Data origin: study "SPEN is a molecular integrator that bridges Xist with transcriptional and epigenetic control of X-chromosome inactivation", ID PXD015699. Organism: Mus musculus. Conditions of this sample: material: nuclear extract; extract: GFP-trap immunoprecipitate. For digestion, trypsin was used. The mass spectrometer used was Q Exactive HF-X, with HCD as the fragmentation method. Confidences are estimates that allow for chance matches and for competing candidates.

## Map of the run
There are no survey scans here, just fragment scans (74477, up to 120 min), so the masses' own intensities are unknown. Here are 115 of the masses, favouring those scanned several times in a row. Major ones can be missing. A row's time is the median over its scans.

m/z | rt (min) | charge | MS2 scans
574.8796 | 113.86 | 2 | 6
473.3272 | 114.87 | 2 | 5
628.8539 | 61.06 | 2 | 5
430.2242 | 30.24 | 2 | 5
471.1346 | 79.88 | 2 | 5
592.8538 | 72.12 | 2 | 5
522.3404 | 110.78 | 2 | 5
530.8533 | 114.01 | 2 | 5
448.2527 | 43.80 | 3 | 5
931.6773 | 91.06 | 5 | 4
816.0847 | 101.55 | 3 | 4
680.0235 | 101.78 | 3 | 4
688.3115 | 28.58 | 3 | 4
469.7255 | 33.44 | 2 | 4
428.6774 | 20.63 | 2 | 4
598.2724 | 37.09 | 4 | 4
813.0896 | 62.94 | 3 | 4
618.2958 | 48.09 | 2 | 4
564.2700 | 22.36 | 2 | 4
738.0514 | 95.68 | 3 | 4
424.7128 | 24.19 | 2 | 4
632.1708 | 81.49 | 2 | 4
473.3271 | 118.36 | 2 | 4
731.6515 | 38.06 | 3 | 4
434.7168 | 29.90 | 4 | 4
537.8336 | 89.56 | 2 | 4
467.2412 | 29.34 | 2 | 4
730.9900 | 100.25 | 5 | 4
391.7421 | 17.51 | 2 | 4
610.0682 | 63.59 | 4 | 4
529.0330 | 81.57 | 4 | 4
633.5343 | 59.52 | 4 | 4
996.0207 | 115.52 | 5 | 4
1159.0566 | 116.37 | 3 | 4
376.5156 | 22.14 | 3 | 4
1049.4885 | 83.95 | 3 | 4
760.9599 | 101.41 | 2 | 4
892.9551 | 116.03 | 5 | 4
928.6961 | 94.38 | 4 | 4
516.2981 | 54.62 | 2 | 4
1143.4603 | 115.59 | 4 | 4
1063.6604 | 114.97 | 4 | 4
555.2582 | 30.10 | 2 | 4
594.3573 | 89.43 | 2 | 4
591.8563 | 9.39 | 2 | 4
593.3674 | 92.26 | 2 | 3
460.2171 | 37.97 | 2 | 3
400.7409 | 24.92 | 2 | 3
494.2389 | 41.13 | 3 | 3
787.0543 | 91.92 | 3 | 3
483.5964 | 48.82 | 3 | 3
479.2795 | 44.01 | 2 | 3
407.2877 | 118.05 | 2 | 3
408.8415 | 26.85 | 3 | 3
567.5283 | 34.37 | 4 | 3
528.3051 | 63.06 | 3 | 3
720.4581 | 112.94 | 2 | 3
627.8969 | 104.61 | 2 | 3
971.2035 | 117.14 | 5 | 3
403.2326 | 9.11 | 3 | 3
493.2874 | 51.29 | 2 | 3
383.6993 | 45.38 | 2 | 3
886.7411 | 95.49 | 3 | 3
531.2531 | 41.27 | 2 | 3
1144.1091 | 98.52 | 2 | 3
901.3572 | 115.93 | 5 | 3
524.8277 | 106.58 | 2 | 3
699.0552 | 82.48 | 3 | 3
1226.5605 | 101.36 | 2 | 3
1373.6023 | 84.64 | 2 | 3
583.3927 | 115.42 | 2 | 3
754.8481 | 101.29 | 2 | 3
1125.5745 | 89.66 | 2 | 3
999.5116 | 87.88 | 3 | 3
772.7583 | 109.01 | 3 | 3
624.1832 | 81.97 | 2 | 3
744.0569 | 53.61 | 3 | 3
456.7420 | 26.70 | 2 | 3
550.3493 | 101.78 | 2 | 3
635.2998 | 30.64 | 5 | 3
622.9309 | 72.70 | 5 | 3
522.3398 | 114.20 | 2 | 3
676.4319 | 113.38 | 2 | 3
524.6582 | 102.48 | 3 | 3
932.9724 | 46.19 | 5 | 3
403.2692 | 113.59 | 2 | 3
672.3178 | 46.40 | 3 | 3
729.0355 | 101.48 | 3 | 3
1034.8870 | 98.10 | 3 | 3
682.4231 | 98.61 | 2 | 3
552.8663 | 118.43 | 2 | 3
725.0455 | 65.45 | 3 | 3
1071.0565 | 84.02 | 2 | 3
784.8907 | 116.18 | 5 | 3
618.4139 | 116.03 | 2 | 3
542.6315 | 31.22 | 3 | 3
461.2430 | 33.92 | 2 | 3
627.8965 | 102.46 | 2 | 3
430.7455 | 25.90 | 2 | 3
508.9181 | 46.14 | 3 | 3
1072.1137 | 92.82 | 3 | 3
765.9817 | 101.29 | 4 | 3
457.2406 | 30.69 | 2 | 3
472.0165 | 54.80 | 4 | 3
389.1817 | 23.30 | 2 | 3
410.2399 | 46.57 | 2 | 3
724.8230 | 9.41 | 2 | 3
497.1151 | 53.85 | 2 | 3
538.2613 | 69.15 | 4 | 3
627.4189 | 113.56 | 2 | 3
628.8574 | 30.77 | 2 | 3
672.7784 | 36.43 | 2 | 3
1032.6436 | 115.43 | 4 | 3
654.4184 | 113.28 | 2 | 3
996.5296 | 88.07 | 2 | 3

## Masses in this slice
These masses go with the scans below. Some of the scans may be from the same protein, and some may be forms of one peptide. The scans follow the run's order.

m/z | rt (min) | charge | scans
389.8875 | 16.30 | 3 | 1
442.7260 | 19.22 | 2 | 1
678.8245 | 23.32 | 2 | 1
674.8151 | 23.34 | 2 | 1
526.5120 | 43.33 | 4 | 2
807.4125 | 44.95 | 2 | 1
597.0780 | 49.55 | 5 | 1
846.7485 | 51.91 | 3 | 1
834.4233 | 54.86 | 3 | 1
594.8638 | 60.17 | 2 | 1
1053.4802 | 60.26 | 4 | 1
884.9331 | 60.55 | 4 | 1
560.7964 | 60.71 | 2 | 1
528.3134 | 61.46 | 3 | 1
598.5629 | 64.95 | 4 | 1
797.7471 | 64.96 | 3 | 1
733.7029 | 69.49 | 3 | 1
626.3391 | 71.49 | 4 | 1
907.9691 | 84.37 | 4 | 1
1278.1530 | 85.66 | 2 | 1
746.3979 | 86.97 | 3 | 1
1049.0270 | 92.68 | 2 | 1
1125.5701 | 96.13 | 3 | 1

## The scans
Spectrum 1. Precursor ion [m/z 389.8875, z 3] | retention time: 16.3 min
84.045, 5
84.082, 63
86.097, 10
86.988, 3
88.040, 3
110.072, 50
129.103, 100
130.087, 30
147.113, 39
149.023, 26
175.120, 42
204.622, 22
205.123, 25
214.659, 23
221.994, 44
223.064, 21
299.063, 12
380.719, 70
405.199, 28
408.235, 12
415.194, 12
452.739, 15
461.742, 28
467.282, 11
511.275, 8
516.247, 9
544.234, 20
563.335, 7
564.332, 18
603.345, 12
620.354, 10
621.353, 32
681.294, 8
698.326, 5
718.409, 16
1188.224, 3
Marked peaks:
m/z 129.10: y1-H2O
m/z 84.08: immonium K-NH3
m/z 110.07: immonium H
m/z 147.11: y1
m/z 130.09: y1-NH3
m/z 405.20: b6++
m/z 461.74: b7++
m/z 544.23: b4
m/z 452.74: b7-H2O++
m/z 415.19: b3
m/z 86.10: immonium L/I
m/z 681.29: b5
m/z 511.28: b8++
m/z 84.05: immonium E-H2O
What it could be:
1. REEEHKLVK | 0.99
From: Small subunit processome component 20 homolog (Utp20, Q5XG71)

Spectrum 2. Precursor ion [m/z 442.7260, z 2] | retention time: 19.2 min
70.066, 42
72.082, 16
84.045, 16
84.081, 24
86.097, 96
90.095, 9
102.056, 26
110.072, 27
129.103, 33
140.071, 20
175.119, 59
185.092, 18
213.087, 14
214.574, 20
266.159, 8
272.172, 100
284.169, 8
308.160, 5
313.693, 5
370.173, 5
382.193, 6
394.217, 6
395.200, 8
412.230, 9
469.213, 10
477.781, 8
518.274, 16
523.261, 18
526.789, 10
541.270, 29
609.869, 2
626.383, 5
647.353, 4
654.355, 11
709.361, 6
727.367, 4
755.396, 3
Marked peaks:
m/z 86.10: immonium L/I
m/z 541.27: y4
m/z 102.06: a1
m/z 523.26: y4-H2O
m/z 84.05: immonium E-H2O
m/z 213.09: b2-H2O
m/z 654.36: y5
m/z 412.23: y3
m/z 395.20: y3-NH3
m/z 266.16: y2-H2O
m/z 284.17: y2
m/z 394.22: y3-H2O
m/z 755.40: y6
What it could be:
1. ETIEQEK[Label:13C(6)15N(2)] | 0.99
From: Thymosin beta-4 (Tmsb4x, P20065) (or a close relative)

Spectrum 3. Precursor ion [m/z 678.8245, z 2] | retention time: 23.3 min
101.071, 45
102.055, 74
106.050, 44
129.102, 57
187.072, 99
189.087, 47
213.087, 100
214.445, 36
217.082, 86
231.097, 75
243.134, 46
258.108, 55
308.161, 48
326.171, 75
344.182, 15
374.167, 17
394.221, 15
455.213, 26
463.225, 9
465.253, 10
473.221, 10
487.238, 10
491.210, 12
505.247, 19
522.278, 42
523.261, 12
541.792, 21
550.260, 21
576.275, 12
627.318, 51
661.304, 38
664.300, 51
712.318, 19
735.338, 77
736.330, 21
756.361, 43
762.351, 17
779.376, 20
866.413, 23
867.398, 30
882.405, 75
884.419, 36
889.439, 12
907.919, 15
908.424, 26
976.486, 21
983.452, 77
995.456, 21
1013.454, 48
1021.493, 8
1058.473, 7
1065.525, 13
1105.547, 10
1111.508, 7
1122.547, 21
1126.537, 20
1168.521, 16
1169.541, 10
Compared with scan 2, the neutral mass is about 472.20 Da heavier. Moved by the same mass: that scan's y2 to 756.36 (y7 here), y3 to 884.42 (y8 here), y4 to 1013.45 (y9 here), y5 to 1126.54 (y10 here).
Marked peaks:
m/z 213.09: b2-H2O
m/z 187.07: internal GE
m/z 217.08: y2-H2O
m/z 231.10: b2
m/z 326.17: b3-H2O
m/z 102.06: a1
m/z 258.11: internal EQ
m/z 627.32: y6
m/z 1013.45: y9
m/z 243.13: internal IE
m/z 101.07: immonium Q
m/z 106.05: y1
m/z 756.36: y7
m/z 522.28: internal QEK[Label:13C(6)15N(2)]Q
m/z 884.42: y8
m/z 867.40: y8-NH3
m/z 455.21: b4-H2O
m/z 866.41: y8-H2O
m/z 976.49: b8-H2O
m/z 995.46: y9-H2O
m/z 1122.55: b10
m/z 1126.54: y10
m/z 712.32: b6-H2O
m/z 344.18: b3
m/z 1065.53: b9
m/z 523.26: internal EQEK[Label:13C(6)15N(2)]
m/z 491.21: y5
m/z 465.25: internal EK[Label:13C(6)15N(2)]QA
m/z 473.22: b4
What it could be:
1. ETIEQEK[Label:13C(6)15N(2)]QAGES | 0.99
From: Thymosin beta-4 (Tmsb4x, P20065)

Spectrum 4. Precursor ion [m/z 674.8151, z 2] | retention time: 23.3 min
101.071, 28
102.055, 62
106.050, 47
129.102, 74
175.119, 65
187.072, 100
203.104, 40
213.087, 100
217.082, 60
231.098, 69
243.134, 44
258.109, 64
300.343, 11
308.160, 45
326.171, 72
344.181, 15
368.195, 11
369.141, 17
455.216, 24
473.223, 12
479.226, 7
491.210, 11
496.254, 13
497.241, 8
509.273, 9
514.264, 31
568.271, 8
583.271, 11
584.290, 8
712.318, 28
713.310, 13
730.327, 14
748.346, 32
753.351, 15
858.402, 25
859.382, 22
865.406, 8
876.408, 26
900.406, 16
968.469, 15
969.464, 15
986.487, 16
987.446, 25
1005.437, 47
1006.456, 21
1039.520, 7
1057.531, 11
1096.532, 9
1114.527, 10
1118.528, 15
Relative to scan 3, this peptide measures about 8.02 Da lighter. Recurring here: scan 3's b2, b3, b4, y1 and y5. Moved by the same mass: that scan's b10 to 1114.53, y7 to 748.35, y8 to 876.41, y9 to 1005.44, y10 to 1118.53.
Marked peaks:
m/z 213.09: b2-H2O
m/z 187.07: internal GE
m/z 326.17: b3-H2O
m/z 231.10: b2
m/z 258.11: internal EQ
m/z 102.06: a1
m/z 217.08: y2-H2O
m/z 1005.44: y9
m/z 106.05: y1
m/z 243.13: internal IE
m/z 203.10: a2
m/z 748.35: y7
m/z 514.26: internal QEKQ
m/z 101.07: immonium Q
m/z 712.32: b6-H2O
m/z 876.41: y8
m/z 858.40: y8-H2O
m/z 987.45: y9-H2O
m/z 455.22: b4-H2O
m/z 859.38: y8-NH3
m/z 986.49: b8
m/z 344.18: b3
m/z 969.46: b8-NH3
m/z 1118.53: y10
m/z 968.47: b8-H2O
m/z 730.33: b6
m/z 473.22: b4
m/z 583.27: b5-H2O
m/z 1057.53: b9
m/z 491.21: y5
m/z 1114.53: b10
m/z 1096.53: b10-H2O
m/z 1039.52: b9-H2O
What it could be:
1. ETIEQEKQAGES | 0.99
From: Thymosin beta-4 (Tmsb4x, P20065)

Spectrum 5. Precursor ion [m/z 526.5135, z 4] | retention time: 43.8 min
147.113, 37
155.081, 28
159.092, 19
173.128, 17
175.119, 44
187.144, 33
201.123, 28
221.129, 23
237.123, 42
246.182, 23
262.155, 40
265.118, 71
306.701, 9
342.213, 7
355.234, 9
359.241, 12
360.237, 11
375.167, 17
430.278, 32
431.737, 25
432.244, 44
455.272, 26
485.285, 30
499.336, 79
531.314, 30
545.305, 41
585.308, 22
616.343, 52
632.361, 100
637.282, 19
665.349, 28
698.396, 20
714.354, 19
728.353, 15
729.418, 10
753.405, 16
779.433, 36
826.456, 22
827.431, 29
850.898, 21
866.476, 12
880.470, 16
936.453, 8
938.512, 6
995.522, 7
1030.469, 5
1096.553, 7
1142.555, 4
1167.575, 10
Marked peaks:
m/z 616.34: y6
m/z 175.12: y1
m/z 545.31: y5
m/z 430.28: y4
m/z 637.28: b11++
m/z 359.24: y3
m/z 729.42: y7
m/z 936.45: y17-H2O++
m/z 342.21: y3-NH3
m/z 1030.47: b9
What it could be:
1. RGEVKDSEEQDTLADALAR | 0.90
From: Small subunit processome component 20 homolog (Utp20, Q5XG71)

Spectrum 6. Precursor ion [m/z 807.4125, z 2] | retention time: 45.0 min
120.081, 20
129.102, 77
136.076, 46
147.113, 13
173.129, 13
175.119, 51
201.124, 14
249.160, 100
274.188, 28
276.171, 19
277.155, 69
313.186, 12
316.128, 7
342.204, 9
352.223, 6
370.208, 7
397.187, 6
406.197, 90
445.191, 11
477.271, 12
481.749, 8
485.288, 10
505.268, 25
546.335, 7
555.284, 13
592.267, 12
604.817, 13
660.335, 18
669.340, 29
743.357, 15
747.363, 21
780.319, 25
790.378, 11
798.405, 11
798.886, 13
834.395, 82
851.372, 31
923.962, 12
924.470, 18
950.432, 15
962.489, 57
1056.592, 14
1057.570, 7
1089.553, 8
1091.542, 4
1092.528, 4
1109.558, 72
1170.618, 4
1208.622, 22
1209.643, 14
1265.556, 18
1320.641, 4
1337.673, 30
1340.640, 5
Marked peaks:
m/z 249.16: a2
m/z 406.20: b3
m/z 834.40: y7
m/z 1109.56: y9
m/z 277.16: b2
m/z 962.49: y8
m/z 175.12: y1
m/z 136.08: immonium Y
m/z 1337.67: y11
m/z 669.34: y11++
m/z 274.19: y2
m/z 505.27: b4
m/z 1208.62: y10
m/z 747.36: y6
m/z 120.08: immonium F
m/z 276.17: internal FK
m/z 660.34: y5
m/z 555.28: y9++
m/z 604.82: y10++
m/z 477.27: a4
m/z 798.41: precursor-H2O++
m/z 342.20: internal IEV
m/z 481.75: y8++
m/z 1340.64: b11
m/z 1320.64: y11-NH3
m/z 1092.53: y9-NH3
m/z 1091.54: y9-H2O
What it could be:
1. YIEVFKSSQEEVR | 0.99
From: Heterogeneous nuclear ribonucleoprotein F (Hnrnpf, Q9Z2X1)

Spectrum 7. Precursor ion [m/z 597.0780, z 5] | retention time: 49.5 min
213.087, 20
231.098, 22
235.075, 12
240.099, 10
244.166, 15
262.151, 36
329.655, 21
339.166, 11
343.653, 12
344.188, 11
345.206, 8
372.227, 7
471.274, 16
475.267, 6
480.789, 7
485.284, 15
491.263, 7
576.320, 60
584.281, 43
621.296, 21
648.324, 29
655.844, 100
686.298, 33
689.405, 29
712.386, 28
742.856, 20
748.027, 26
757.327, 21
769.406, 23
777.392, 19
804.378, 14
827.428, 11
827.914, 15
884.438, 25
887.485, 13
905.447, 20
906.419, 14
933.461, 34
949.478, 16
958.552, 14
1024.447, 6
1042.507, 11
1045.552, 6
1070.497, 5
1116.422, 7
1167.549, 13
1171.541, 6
Marked peaks:
m/z 584.28: y10++
m/z 262.15: y2
m/z 231.10: b2
m/z 213.09: b2-H2O
m/z 804.38: y15++
m/z 1167.55: y10
m/z 1070.50: y9
What it could be:
1. TELFSQEQQAPDPSQGAPNTNHNLDSR | 0.60
2. another sequence or form | 0.40
From: Death-inducer obliterator 1 (Dido1, Q8C9B9), if the peptide is right

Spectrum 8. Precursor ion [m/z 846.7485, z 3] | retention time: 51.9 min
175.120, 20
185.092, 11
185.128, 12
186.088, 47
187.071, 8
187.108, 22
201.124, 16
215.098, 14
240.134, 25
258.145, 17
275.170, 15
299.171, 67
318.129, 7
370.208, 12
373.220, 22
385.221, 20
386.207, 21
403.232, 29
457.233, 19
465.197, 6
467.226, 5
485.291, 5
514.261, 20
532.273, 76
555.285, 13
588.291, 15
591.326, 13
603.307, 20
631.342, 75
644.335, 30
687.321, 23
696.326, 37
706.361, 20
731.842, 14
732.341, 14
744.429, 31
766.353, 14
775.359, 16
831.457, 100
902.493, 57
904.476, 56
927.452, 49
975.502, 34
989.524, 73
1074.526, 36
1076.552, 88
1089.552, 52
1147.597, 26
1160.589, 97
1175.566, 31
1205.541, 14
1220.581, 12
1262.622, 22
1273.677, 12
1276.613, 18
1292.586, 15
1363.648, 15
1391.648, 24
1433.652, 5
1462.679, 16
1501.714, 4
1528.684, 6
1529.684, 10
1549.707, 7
Marked peaks:
m/z 831.46: y7
m/z 1076.55: y10
m/z 532.27: y4
m/z 631.34: y5
m/z 989.52: y9
m/z 902.49: y8
m/z 927.45: b9
m/z 696.33: b13++
m/z 1074.53: b10
m/z 1175.57: b11
m/z 744.43: y6
m/z 644.34: b6
m/z 403.23: y3
m/z 1147.60: y11
m/z 240.13: b3-H2O
m/z 1391.65: b13
m/z 687.32: b13-H2O++
m/z 1262.62: y12
m/z 187.11: b2
m/z 386.21: y3-NH3
m/z 514.26: y4-H2O
m/z 385.22: y3-H2O
m/z 1276.61: b12
m/z 258.15: b3
m/z 1462.68: b14
m/z 201.12: internal SL
m/z 775.36: b15++
m/z 275.17: y2
m/z 1363.65: a13
m/z 588.29: b11++
m/z 732.34: b14++ isotope
m/z 731.84: b14++
m/z 766.35: b15-H2O++
m/z 187.07: internal AD
m/z 318.13: internal TTD
m/z 1549.71: b15
m/z 465.20: internal DFTT
What it could be:
1. VSATERPADFTTDASSASLVEQQK | 0.99
From: Death-inducer obliterator 1 (Dido1, Q8C9B9)

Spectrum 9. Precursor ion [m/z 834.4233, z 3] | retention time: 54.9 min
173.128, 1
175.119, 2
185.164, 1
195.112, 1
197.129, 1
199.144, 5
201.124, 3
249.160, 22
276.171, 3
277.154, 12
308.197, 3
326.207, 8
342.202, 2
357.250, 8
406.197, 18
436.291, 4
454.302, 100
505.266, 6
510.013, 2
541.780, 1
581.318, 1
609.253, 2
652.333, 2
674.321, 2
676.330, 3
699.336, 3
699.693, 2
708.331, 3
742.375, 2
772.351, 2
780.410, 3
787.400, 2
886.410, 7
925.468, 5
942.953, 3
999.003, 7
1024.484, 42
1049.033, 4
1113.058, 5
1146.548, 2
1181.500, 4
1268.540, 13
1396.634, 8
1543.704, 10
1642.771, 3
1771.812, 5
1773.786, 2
Compared with scan 6, the neutral mass is about 887.44 Da heavier. Shared peaks include that scan's b2, b3 and b4. Moved by the same mass, divided by the ion's charge: that scan's y8++ to 925.47 (y16++ here), y9++ to 999.00 (y17++ here), y11++ to 1113.06 (y19++ here).
Marked peaks:
m/z 454.30: y4
m/z 1024.48: b17++
m/z 249.16: a2
m/z 406.20: b3
m/z 277.15: b2
m/z 357.25: y3
m/z 999.00: y17++
m/z 505.27: b4
m/z 925.47: y16++
m/z 1113.06: y19++
m/z 436.29: y4-H2O
m/z 308.20: internal PPL
m/z 276.17: internal FK
m/z 742.38: y19+++
m/z 652.33: b5
m/z 342.20: internal IEV
m/z 195.11: internal PP
m/z 581.32: y10++
m/z 541.78: b9++
What it could be:
1. YIEVFKSSQEEVRSYSDPPLK | 0.90
From: Heterogeneous nuclear ribonucleoprotein F (Hnrnpf, Q9Z2X1)

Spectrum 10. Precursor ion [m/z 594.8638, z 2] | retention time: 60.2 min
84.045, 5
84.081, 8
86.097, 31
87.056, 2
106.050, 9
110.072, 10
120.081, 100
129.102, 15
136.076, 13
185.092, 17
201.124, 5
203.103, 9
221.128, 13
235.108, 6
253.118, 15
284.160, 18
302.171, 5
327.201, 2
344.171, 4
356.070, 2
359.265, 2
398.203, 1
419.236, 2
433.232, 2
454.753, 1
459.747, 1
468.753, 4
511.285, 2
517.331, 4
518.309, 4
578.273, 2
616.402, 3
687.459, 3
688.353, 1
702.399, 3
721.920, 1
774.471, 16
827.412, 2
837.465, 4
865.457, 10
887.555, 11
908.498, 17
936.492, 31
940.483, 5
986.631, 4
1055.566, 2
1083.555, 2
Marked peaks:
m/z 86.10: immonium L/I
m/z 284.16: b3-H2O
m/z 185.09: b2-H2O
m/z 774.47: y8
m/z 129.10: y1-H2O
m/z 887.56: y9
m/z 203.10: b2
m/z 84.08: immonium K-NH3
m/z 302.17: b3
m/z 986.63: y10
m/z 517.33: y5
m/z 616.40: y6
m/z 359.27: y3
What it could be:
1. TTVISAVGTIVK | 0.99
From: SAP30-binding protein (Sap30bp, Q02614)

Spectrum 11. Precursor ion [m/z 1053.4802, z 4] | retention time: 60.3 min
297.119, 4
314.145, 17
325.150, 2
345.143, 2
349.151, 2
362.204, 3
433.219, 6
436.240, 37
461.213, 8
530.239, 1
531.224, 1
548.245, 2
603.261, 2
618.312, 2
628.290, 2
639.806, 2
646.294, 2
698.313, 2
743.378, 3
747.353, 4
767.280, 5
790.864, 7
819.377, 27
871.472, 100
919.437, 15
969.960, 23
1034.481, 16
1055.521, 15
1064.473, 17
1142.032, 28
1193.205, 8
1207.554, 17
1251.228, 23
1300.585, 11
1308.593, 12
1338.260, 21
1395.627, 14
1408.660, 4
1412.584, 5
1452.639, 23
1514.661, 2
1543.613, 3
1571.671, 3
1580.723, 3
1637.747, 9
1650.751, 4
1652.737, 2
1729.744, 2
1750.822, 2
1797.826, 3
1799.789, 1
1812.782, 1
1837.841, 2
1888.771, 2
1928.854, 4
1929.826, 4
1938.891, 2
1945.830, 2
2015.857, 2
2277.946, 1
Marked peaks:
m/z 871.47: y9
m/z 436.24: y9++
m/z 1142.03: y22++
m/z 819.38: y16++
m/z 1452.64: b14
m/z 969.96: y19++
m/z 1064.47: b10
m/z 1207.55: y23++
m/z 314.15: b3
m/z 1034.48: y20++
m/z 919.44: y18++
m/z 1395.63: b13
m/z 1308.59: b12
m/z 1637.75: y16
m/z 461.21: b4
m/z 790.86: y15++
m/z 433.22: a4
m/z 1650.75: b16
m/z 1408.66: y27++
m/z 297.12: b3-NH3
m/z 1928.85: b18
m/z 747.35: y14++
m/z 362.20: y4
m/z 1797.83: b17
m/z 1580.72: y15
m/z 548.25: b5
m/z 646.29: b12-NH3++
m/z 698.31: b13++
m/z 1750.82: y17
m/z 639.81: y12++
m/z 618.31: y7
m/z 1837.84: y18
m/z 1938.89: y19
m/z 349.15: internal NFS
m/z 531.22: b5-NH3
m/z 530.24: b5-H2O
What it could be:
1. AQNFSSGSREPFSGPTFMSQETSLGSSQYEDPRGAQSAGK | 0.99
From: Death-inducer obliterator 1 (Dido1, Q8C9B9)

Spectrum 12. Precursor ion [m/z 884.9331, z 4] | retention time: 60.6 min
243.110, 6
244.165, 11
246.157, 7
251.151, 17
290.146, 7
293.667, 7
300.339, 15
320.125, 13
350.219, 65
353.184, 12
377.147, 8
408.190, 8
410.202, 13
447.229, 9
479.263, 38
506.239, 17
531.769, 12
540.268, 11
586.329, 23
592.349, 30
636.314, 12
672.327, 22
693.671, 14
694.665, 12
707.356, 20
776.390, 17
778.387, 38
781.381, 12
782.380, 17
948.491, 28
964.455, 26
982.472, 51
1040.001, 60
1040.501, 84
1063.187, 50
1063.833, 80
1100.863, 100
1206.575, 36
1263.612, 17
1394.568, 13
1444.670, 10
Marked peaks:
m/z 1100.86: y31+++
m/z 1040.50: b30+++
m/z 350.22: b3
m/z 982.47: y28+++
m/z 1063.19: y30+++
m/z 778.39: y7
m/z 479.26: b4
m/z 1206.58: y11
m/z 592.35: b5
m/z 948.49: y9
m/z 672.33: y12++
m/z 707.36: y6
m/z 251.15: internal HI
m/z 636.31: y5
m/z 1444.67: y13
m/z 290.15: y2
What it could be:
1. VHIEIGPDGRVTGEADVEFATHEEAVAAMSKDR | 0.90
From: Heterogeneous nuclear ribonucleoprotein F (Hnrnpf, Q9Z2X1)

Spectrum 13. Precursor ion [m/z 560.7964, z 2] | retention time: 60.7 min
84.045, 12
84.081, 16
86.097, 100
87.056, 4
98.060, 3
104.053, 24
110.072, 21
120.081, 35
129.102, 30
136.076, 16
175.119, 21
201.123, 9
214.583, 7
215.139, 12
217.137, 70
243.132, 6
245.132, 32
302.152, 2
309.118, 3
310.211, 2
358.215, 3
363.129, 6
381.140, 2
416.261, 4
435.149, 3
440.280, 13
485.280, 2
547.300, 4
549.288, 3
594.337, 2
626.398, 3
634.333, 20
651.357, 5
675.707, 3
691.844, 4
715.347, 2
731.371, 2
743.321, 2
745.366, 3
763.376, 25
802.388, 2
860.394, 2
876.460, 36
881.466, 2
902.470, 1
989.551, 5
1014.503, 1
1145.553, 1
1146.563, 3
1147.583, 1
Marked peaks:
m/z 86.10: immonium L/I
m/z 217.14: a2
m/z 876.46: y7
m/z 245.13: b2
m/z 763.38: y6
m/z 104.05: immonium M
m/z 175.12: y1
m/z 634.33: y5
m/z 84.05: immonium E-H2O
m/z 215.14: internal LE-CO
m/z 243.13: internal LE
m/z 989.55: y8
m/z 416.26: y3
m/z 547.30: y4
m/z 358.22: b3
m/z 745.37: y6-H2O
What it could be:
1. MLLESMQIR | 0.99
From: Unconventional myosin-XIX (Myo19, Q5SV80)

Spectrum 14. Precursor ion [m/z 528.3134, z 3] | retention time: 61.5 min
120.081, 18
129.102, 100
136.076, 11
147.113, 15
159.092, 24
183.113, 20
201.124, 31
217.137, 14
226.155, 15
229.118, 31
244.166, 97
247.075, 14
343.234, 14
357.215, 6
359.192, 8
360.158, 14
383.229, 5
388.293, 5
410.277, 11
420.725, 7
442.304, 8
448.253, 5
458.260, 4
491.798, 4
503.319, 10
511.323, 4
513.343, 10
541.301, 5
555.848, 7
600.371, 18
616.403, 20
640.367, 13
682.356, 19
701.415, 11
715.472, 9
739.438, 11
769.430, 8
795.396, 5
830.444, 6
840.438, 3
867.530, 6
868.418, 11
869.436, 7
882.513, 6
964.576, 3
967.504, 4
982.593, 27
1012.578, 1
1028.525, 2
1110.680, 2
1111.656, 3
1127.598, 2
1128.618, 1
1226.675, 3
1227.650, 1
Marked peaks:
m/z 129.10: y1-H2O
m/z 244.17: y2
m/z 229.12: b2
m/z 201.12: a2
m/z 982.59: y10
m/z 600.37: y6
m/z 147.11: y1
m/z 226.16: y2-H2O
m/z 360.16: b3
m/z 247.08: internal DM
m/z 343.23: y3
m/z 701.42: y7
m/z 410.28: internal IKPA
m/z 513.34: y5
m/z 769.43: b7
m/z 442.30: y4
m/z 359.19: internal TSAV
m/z 555.85: y11++
m/z 357.22: internal SAVV
m/z 867.53: y9-H2O
m/z 882.51: b8
m/z 541.30: internal PALTSA
m/z 383.23: internal PALT
m/z 491.80: y10++
m/z 964.58: y10-H2O
m/z 1110.68: y11
What it could be:
1. LDMIKPALTSAVVPK | 0.99
From: Death-inducer obliterator 1 (Dido1, Q8C9B9)

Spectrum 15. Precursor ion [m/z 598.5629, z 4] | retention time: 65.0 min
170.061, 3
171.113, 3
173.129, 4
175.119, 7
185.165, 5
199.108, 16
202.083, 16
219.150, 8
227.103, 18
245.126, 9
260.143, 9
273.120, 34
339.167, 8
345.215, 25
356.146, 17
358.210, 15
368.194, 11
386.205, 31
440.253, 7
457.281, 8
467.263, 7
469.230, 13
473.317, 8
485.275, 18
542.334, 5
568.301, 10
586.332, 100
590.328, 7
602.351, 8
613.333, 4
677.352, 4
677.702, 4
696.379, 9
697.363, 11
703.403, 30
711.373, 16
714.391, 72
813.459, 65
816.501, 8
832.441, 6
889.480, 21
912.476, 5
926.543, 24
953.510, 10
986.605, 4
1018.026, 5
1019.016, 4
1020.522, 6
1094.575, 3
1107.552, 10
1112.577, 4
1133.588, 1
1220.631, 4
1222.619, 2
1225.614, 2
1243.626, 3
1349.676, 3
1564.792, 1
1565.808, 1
Marked peaks:
m/z 703.40: y6
m/z 345.22: y3
m/z 889.48: y7
m/z 356.15: internal PEE
m/z 711.37: y18+++
m/z 469.23: internal PEEL
m/z 568.30: internal PEELV
m/z 1107.55: y9
m/z 953.51: y16++
m/z 260.14: b2
m/z 602.35: y5
m/z 832.44: y14++
m/z 1020.52: y8
m/z 1018.03: y17++
m/z 1220.63: y10
m/z 677.35: b12-H2O++
m/z 1349.68: y11
m/z 1565.81: y13 isotope
m/z 1564.79: y13
What it could be:
1. MKPEELVSKELSMWTEKPTK | 0.99
From: Death-inducer obliterator 1 (Dido1, Q8C9B9)

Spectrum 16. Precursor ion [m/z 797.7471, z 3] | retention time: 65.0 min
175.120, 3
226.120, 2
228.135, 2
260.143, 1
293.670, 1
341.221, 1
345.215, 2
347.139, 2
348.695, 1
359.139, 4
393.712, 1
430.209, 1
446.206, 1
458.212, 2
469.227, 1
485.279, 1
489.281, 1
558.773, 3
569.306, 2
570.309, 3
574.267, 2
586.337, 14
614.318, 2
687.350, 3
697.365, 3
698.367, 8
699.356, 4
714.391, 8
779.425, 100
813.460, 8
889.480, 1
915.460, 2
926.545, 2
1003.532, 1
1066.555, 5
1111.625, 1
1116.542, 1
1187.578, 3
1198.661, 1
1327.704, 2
The same neutral mass as scan 15, in a different charge state and at about the same time. The peaks in common include scan 15's b2, y3 and y7.
Marked peaks:
m/z 1066.56: y18++
m/z 345.22: y3
m/z 260.14: b2
m/z 889.48: y7
What it could be:
1. MKPEELVSKELSMWTEKPTK | 0.60
2. another sequence or form | 0.40
From: Death-inducer obliterator 1 (Dido1, Q8C9B9), if the peptide is right

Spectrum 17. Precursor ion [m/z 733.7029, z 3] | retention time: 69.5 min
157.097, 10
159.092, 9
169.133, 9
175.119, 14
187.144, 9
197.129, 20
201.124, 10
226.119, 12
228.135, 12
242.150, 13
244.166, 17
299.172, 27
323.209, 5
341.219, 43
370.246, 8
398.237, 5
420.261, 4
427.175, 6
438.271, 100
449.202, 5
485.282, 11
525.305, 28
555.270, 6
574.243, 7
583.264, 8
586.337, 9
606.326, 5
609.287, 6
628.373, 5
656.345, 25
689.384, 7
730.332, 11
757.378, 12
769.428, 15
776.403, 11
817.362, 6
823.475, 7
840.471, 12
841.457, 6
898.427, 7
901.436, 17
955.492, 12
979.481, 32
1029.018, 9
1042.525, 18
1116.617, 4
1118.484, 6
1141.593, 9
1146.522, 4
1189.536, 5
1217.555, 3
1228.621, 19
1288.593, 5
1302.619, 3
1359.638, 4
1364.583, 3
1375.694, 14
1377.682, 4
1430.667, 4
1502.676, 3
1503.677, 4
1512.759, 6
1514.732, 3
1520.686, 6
Marked peaks:
m/z 438.27: y4
m/z 341.22: y3
m/z 979.48: y19++
m/z 525.31: y5
m/z 299.17: b4
m/z 656.35: y6
m/z 1228.62: y12
m/z 1042.53: y10
m/z 244.17: y2
m/z 901.44: y17++
m/z 769.43: y7
m/z 1375.69: y13
m/z 242.15: b3
m/z 228.14: internal AVG
m/z 840.47: y8
m/z 955.49: y9
m/z 157.10: internal VG
m/z 1141.59: y11
m/z 1029.02: y20++
m/z 370.25: a5
m/z 427.18: internal SMAH
m/z 1512.76: y14
m/z 323.21: y3-H2O
m/z 398.24: b5
m/z 1430.67: b15
m/z 1359.64: b14
m/z 420.26: y4-H2O
What it could be:
1. AAVGVSMAHFSVSDALMSPPPK | 0.99
From: Death-inducer obliterator 1 (Dido1, Q8C9B9)

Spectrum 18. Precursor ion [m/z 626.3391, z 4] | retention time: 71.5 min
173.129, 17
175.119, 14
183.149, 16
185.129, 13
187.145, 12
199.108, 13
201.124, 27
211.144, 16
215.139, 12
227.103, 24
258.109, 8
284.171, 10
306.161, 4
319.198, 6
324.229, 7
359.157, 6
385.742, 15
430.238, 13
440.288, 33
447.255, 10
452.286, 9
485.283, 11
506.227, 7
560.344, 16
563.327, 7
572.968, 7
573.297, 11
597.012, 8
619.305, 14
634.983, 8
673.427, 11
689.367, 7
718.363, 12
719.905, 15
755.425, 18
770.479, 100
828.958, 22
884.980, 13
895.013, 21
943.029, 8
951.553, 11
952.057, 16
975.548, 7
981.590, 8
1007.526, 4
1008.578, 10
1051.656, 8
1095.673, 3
Marked peaks:
m/z 828.96: y15++
m/z 755.43: y14++
m/z 719.91: y13++
m/z 619.31: b6
m/z 215.14: b2
m/z 187.15: a2
m/z 718.36: b7
m/z 284.17: y2
m/z 981.59: y9
m/z 1007.53: y18-NH3++
What it could be:
1. ITGEAFVQFASQELAEKALGKHK | 0.90
From: Heterogeneous nuclear ribonucleoprotein F (Hnrnpf, Q9Z2X1)

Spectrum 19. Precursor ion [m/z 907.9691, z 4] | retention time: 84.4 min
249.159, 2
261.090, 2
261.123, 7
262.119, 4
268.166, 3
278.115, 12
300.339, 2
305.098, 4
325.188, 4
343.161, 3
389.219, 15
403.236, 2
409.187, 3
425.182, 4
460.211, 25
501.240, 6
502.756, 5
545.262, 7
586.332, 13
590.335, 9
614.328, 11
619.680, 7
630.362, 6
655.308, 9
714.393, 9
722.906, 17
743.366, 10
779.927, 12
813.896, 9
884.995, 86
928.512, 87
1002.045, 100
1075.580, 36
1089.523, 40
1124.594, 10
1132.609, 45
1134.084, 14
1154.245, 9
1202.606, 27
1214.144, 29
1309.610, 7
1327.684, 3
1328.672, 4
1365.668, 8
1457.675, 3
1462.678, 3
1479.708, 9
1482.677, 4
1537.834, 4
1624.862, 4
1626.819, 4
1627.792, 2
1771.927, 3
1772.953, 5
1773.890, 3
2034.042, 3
Marked peaks:
m/z 1002.05: y18++
m/z 928.51: y17++
m/z 885.00: y16++
m/z 1132.61: y20++
m/z 1089.52: b10
m/z 1075.58: y19++
m/z 1214.14: y21++
m/z 1202.61: b11
m/z 722.91: y13++
m/z 389.22: internal PYK
m/z 779.93: y14++
m/z 278.12: internal YN
m/z 614.33: y6
m/z 743.37: y7
m/z 590.34: y16+++
m/z 1479.71: b13
m/z 813.90: b14++
m/z 1365.67: b12
m/z 261.12: internal PY
m/z 545.26: b10++
m/z 501.24: y5
m/z 630.36: b6
m/z 262.12: internal NF
m/z 425.18: internal YNF
m/z 325.19: internal PLN
m/z 268.17: b3
m/z 343.16: internal NDI
m/z 409.19: internal NFF
m/z 1462.68: b13-NH3
What it could be:
1. GLPYKATENDIYNFFSPLNPVRVHIEIGPDGR | 0.90
From: Heterogeneous nuclear ribonucleoprotein F (Hnrnpf, Q9Z2X1)

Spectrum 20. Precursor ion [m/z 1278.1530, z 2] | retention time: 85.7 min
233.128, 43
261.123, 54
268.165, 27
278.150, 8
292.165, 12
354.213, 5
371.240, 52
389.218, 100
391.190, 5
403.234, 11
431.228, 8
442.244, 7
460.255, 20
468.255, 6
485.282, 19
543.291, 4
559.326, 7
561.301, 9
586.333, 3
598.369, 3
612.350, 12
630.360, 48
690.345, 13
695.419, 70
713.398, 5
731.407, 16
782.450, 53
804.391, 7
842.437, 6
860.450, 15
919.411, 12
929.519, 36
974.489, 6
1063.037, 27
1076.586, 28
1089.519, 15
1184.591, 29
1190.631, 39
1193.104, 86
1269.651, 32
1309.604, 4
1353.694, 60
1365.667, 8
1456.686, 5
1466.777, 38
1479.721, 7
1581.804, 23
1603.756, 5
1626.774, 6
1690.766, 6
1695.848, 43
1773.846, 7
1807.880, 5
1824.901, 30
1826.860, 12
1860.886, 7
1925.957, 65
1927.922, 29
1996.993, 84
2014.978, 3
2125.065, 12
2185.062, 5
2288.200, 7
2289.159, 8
Relative to scan 19, this peptide measures about 1073.56 Da lighter. Recurring here: that scan's b3, b6, b10, b12 and b13.
Marked peaks:
m/z 389.22: internal PYK
m/z 1193.10: y20++
m/z 695.42: y6
m/z 1353.69: y11
m/z 261.12: internal PY
m/z 782.45: y7
m/z 371.24: y3
m/z 630.36: b6
m/z 233.13: internal PY-CO
m/z 1695.85: y14
m/z 1190.63: y10
m/z 1466.78: y12
m/z 929.52: y8
m/z 1824.90: y15
m/z 1184.59: b11-H2O
m/z 1076.59: y9
m/z 268.17: b3
m/z 1063.04: y18++
m/z 1581.80: y13
m/z 460.26: internal PYKA
m/z 485.28: y4
m/z 731.41: b7
m/z 860.45: b8
m/z 1089.52: b10
m/z 690.35: internal PYKATE
m/z 292.17: internal YK
m/z 612.35: b6-H2O
m/z 2125.07: y18
m/z 403.23: a4
m/z 561.30: internal PYKAT
m/z 431.23: b4
m/z 1365.67: b12
m/z 559.33: b5
m/z 1860.89: b16
m/z 1773.85: b15
m/z 1479.72: b13
m/z 1626.77: b14
m/z 842.44: b8-H2O
m/z 974.49: b9
m/z 468.26: y4-NH3
m/z 354.21: y3-NH3
m/z 2185.06: b19
m/z 713.40: b7-H2O
m/z 598.37: y5
What it could be:
1. GLPYKATENDIYNFFSPLNPVR | 0.99
From: Heterogeneous nuclear ribonucleoprotein F (Hnrnpf, Q9Z2X1)

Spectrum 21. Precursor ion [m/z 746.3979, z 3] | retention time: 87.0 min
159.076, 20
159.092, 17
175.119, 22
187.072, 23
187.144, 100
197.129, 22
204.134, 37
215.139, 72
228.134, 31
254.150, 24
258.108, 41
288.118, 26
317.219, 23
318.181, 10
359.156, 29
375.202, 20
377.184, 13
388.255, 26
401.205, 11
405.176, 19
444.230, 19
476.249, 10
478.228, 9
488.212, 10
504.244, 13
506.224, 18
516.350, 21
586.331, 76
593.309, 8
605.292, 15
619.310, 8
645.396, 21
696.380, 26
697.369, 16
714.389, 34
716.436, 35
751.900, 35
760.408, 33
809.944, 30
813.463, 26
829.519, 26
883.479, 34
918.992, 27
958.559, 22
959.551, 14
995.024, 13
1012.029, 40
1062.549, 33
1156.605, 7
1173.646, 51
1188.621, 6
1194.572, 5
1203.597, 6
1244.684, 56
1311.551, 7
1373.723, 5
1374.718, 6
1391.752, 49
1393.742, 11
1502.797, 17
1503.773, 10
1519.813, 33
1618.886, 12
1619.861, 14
Relative to scan 18, this peptide measures about 265.16 Da lighter. The peaks in common include that scan's b2 and b6. Moved by the same mass, divided by the ion's charge: scan 18's y9 to 716.44 (y7 here), y15++ to 696.38 (y13++ here).
Marked peaks:
m/z 187.14: a2
m/z 215.14: b2
m/z 1244.68: y12
m/z 1173.65: y11
m/z 1391.75: y13
m/z 258.11: internal QE
m/z 1012.03: y19++
m/z 204.13: y2
m/z 751.90: y14-NH3++
m/z 716.44: y7
m/z 883.48: y16++
m/z 1062.55: y20++
m/z 1519.81: y14
m/z 760.41: y14++
m/z 228.13: internal VQ
m/z 809.94: y15++
m/z 359.16: internal TGEA
m/z 918.99: y17++
m/z 288.12: internal TGE
m/z 388.26: y4
m/z 696.38: y13++
m/z 829.52: y8
m/z 254.15: b3-H2O
m/z 187.07: internal GE
m/z 317.22: y3
m/z 197.13: b2-H2O
m/z 958.56: y9
m/z 516.35: y5
m/z 645.40: y6
m/z 159.08: internal TG
m/z 375.20: internal FVQ
m/z 405.18: internal GEAF
m/z 1502.80: y14-NH3
m/z 1618.89: y15
m/z 401.21: b4
m/z 318.18: internal AFV
m/z 619.31: b6
m/z 1374.72: y13-NH3
What it could be:
1. ITGEAFVQFASQELAEKALGK | 0.99
From: Heterogeneous nuclear ribonucleoprotein F (Hnrnpf, Q9Z2X1)

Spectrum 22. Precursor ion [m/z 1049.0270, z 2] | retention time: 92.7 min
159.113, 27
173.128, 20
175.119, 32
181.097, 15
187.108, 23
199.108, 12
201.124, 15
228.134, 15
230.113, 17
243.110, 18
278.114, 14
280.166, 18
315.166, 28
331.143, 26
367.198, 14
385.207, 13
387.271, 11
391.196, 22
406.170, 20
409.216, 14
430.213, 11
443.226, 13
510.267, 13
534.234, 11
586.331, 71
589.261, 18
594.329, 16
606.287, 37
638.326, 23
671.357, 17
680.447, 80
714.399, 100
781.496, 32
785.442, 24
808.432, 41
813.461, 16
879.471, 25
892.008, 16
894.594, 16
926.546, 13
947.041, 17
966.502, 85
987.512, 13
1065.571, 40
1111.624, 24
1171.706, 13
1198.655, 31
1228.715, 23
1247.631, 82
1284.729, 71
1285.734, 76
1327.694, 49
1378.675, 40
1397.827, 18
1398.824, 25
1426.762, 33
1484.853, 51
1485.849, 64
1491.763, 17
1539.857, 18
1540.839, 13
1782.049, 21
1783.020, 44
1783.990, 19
Marked peaks:
m/z 714.40: y6
m/z 1247.63: y11
m/z 1378.68: y12
m/z 606.29: b5
m/z 785.44: y7
m/z 391.20: internal NYI
m/z 173.13: a2
m/z 406.17: internal QNY
m/z 589.26: b5-NH3
m/z 1491.76: y13
m/z 201.12: b2
m/z 987.51: y9
m/z 443.23: b4
m/z 534.23: internal PYAMA
What it could be:
1. SLQNYIMPYAMAPILDEK | 0.90
From: Small subunit processome component 20 homolog (Utp20, Q5XG71)

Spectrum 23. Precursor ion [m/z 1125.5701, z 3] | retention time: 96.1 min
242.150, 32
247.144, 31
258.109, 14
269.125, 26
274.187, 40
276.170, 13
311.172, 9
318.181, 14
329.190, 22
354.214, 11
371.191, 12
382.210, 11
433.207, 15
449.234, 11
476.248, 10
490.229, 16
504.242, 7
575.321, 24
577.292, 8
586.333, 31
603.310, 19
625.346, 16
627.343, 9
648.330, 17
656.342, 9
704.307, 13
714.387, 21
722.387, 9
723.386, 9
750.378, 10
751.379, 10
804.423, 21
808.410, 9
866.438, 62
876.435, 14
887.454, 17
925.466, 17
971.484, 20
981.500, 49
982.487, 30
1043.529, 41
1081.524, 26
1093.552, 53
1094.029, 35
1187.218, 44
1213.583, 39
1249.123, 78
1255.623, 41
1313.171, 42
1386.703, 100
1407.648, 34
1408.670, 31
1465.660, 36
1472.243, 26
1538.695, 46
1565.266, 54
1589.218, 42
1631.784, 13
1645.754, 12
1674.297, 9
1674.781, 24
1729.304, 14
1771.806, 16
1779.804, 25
Marked peaks:
m/z 1386.70: y24++
m/z 1249.12: y22++
m/z 866.44: y8
m/z 1313.17: y23++
m/z 274.19: y2
m/z 1213.58: y21++
m/z 247.14: b2
m/z 1408.67: b25++
m/z 575.32: a6
m/z 603.31: b6
m/z 490.23: b5
m/z 433.21: b4
m/z 318.18: b3
m/z 476.25: internal FKAE
m/z 750.38: b7
m/z 722.39: a7
m/z 504.24: internal LNEF
What it could be:
1. FVADGIFKAELNEFLTRELAEDGYSGVEVR | 0.90
From: Small ribosomal subunit protein uS3 (Rps3, P62908)

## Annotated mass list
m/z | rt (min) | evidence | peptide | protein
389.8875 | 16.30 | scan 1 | REEEHKLVK | Utp20
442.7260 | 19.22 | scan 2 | ETIEQEK[Label:13C(6)15N(2)] | Tmsb4x (or a close relative)
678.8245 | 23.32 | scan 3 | ETIEQEK[Label:13C(6)15N(2)]QAGES | Tmsb4x
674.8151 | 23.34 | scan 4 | ETIEQEKQAGES | Tmsb4x
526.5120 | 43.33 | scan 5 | RGEVKDSEEQDTLADALAR | Utp20
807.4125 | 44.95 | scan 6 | YIEVFKSSQEEVR | Hnrnpf
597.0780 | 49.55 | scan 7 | TELFSQEQQAPDPSQGAPNTNHNLDSR (uncertain) | Dido1, if the peptide is right
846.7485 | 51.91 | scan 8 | VSATERPADFTTDASSASLVEQQK | Dido1
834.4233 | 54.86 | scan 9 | YIEVFKSSQEEVRSYSDPPLK | Hnrnpf
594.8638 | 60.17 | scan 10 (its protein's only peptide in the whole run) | TTVISAVGTIVK | Sap30bp (rests on one peptide)
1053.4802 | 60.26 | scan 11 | AQNFSSGSREPFSGPTFMSQETSLGSSQYEDPRGAQSAGK | Dido1
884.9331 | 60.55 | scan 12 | VHIEIGPDGRVTGEADVEFATHEEAVAAMSKDR | Hnrnpf
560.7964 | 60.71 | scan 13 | MLLESMQIR | Myo19
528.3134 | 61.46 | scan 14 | LDMIKPALTSAVVPK | Dido1
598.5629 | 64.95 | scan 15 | MKPEELVSKELSMWTEKPTK | Dido1
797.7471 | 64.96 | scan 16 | MKPEELVSKELSMWTEKPTK (uncertain) | Dido1, if the peptide is right
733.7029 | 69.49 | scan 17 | AAVGVSMAHFSVSDALMSPPPK | Dido1
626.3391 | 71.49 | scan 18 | ITGEAFVQFASQELAEKALGKHK | Hnrnpf
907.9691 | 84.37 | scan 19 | GLPYKATENDIYNFFSPLNPVRVHIEIGPDGR | Hnrnpf
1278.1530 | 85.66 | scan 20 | GLPYKATENDIYNFFSPLNPVR | Hnrnpf
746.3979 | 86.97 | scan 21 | ITGEAFVQFASQELAEKALGK | Hnrnpf
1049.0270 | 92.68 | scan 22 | SLQNYIMPYAMAPILDEK | Utp20
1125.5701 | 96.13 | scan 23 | FVADGIFKAELNEFLTRELAEDGYSGVEVR | Rps3

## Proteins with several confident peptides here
- Scans 1, 5 and 22: 3 peptides of Small subunit processome component 20 homolog (Utp20, Q5XG71). These scans cover residues 1607-1624, 1801-1809 and 2575-2593 of its 2788 residues.
- Scans 2, 3 and 4: 2 peptides of Thymosin beta-4 (Tmsb4x, P20065). These scans cover residues 39-50 of its 50 residues. 1 of the peptides could also come from a close relative.
- Scans 6, 9, 12, 18, 19, 20 and 21: 7 peptides of Heterogeneous nuclear ribonucleoprotein F (Hnrnpf, Q9Z2X1). These scans cover residues 151-173, 180-200 and 295-349 of its 415 residues.
- Scans 8, 11, 14, 15 and 17: 5 peptides of Death-inducer obliterator 1 (Dido1, Q8C9B9). These scans cover residues 754-773, 993-1007, 1446-1469, 1497-1518 and 1684-1723 of its 2256 residues. Scans 7 and 16 may belong here too.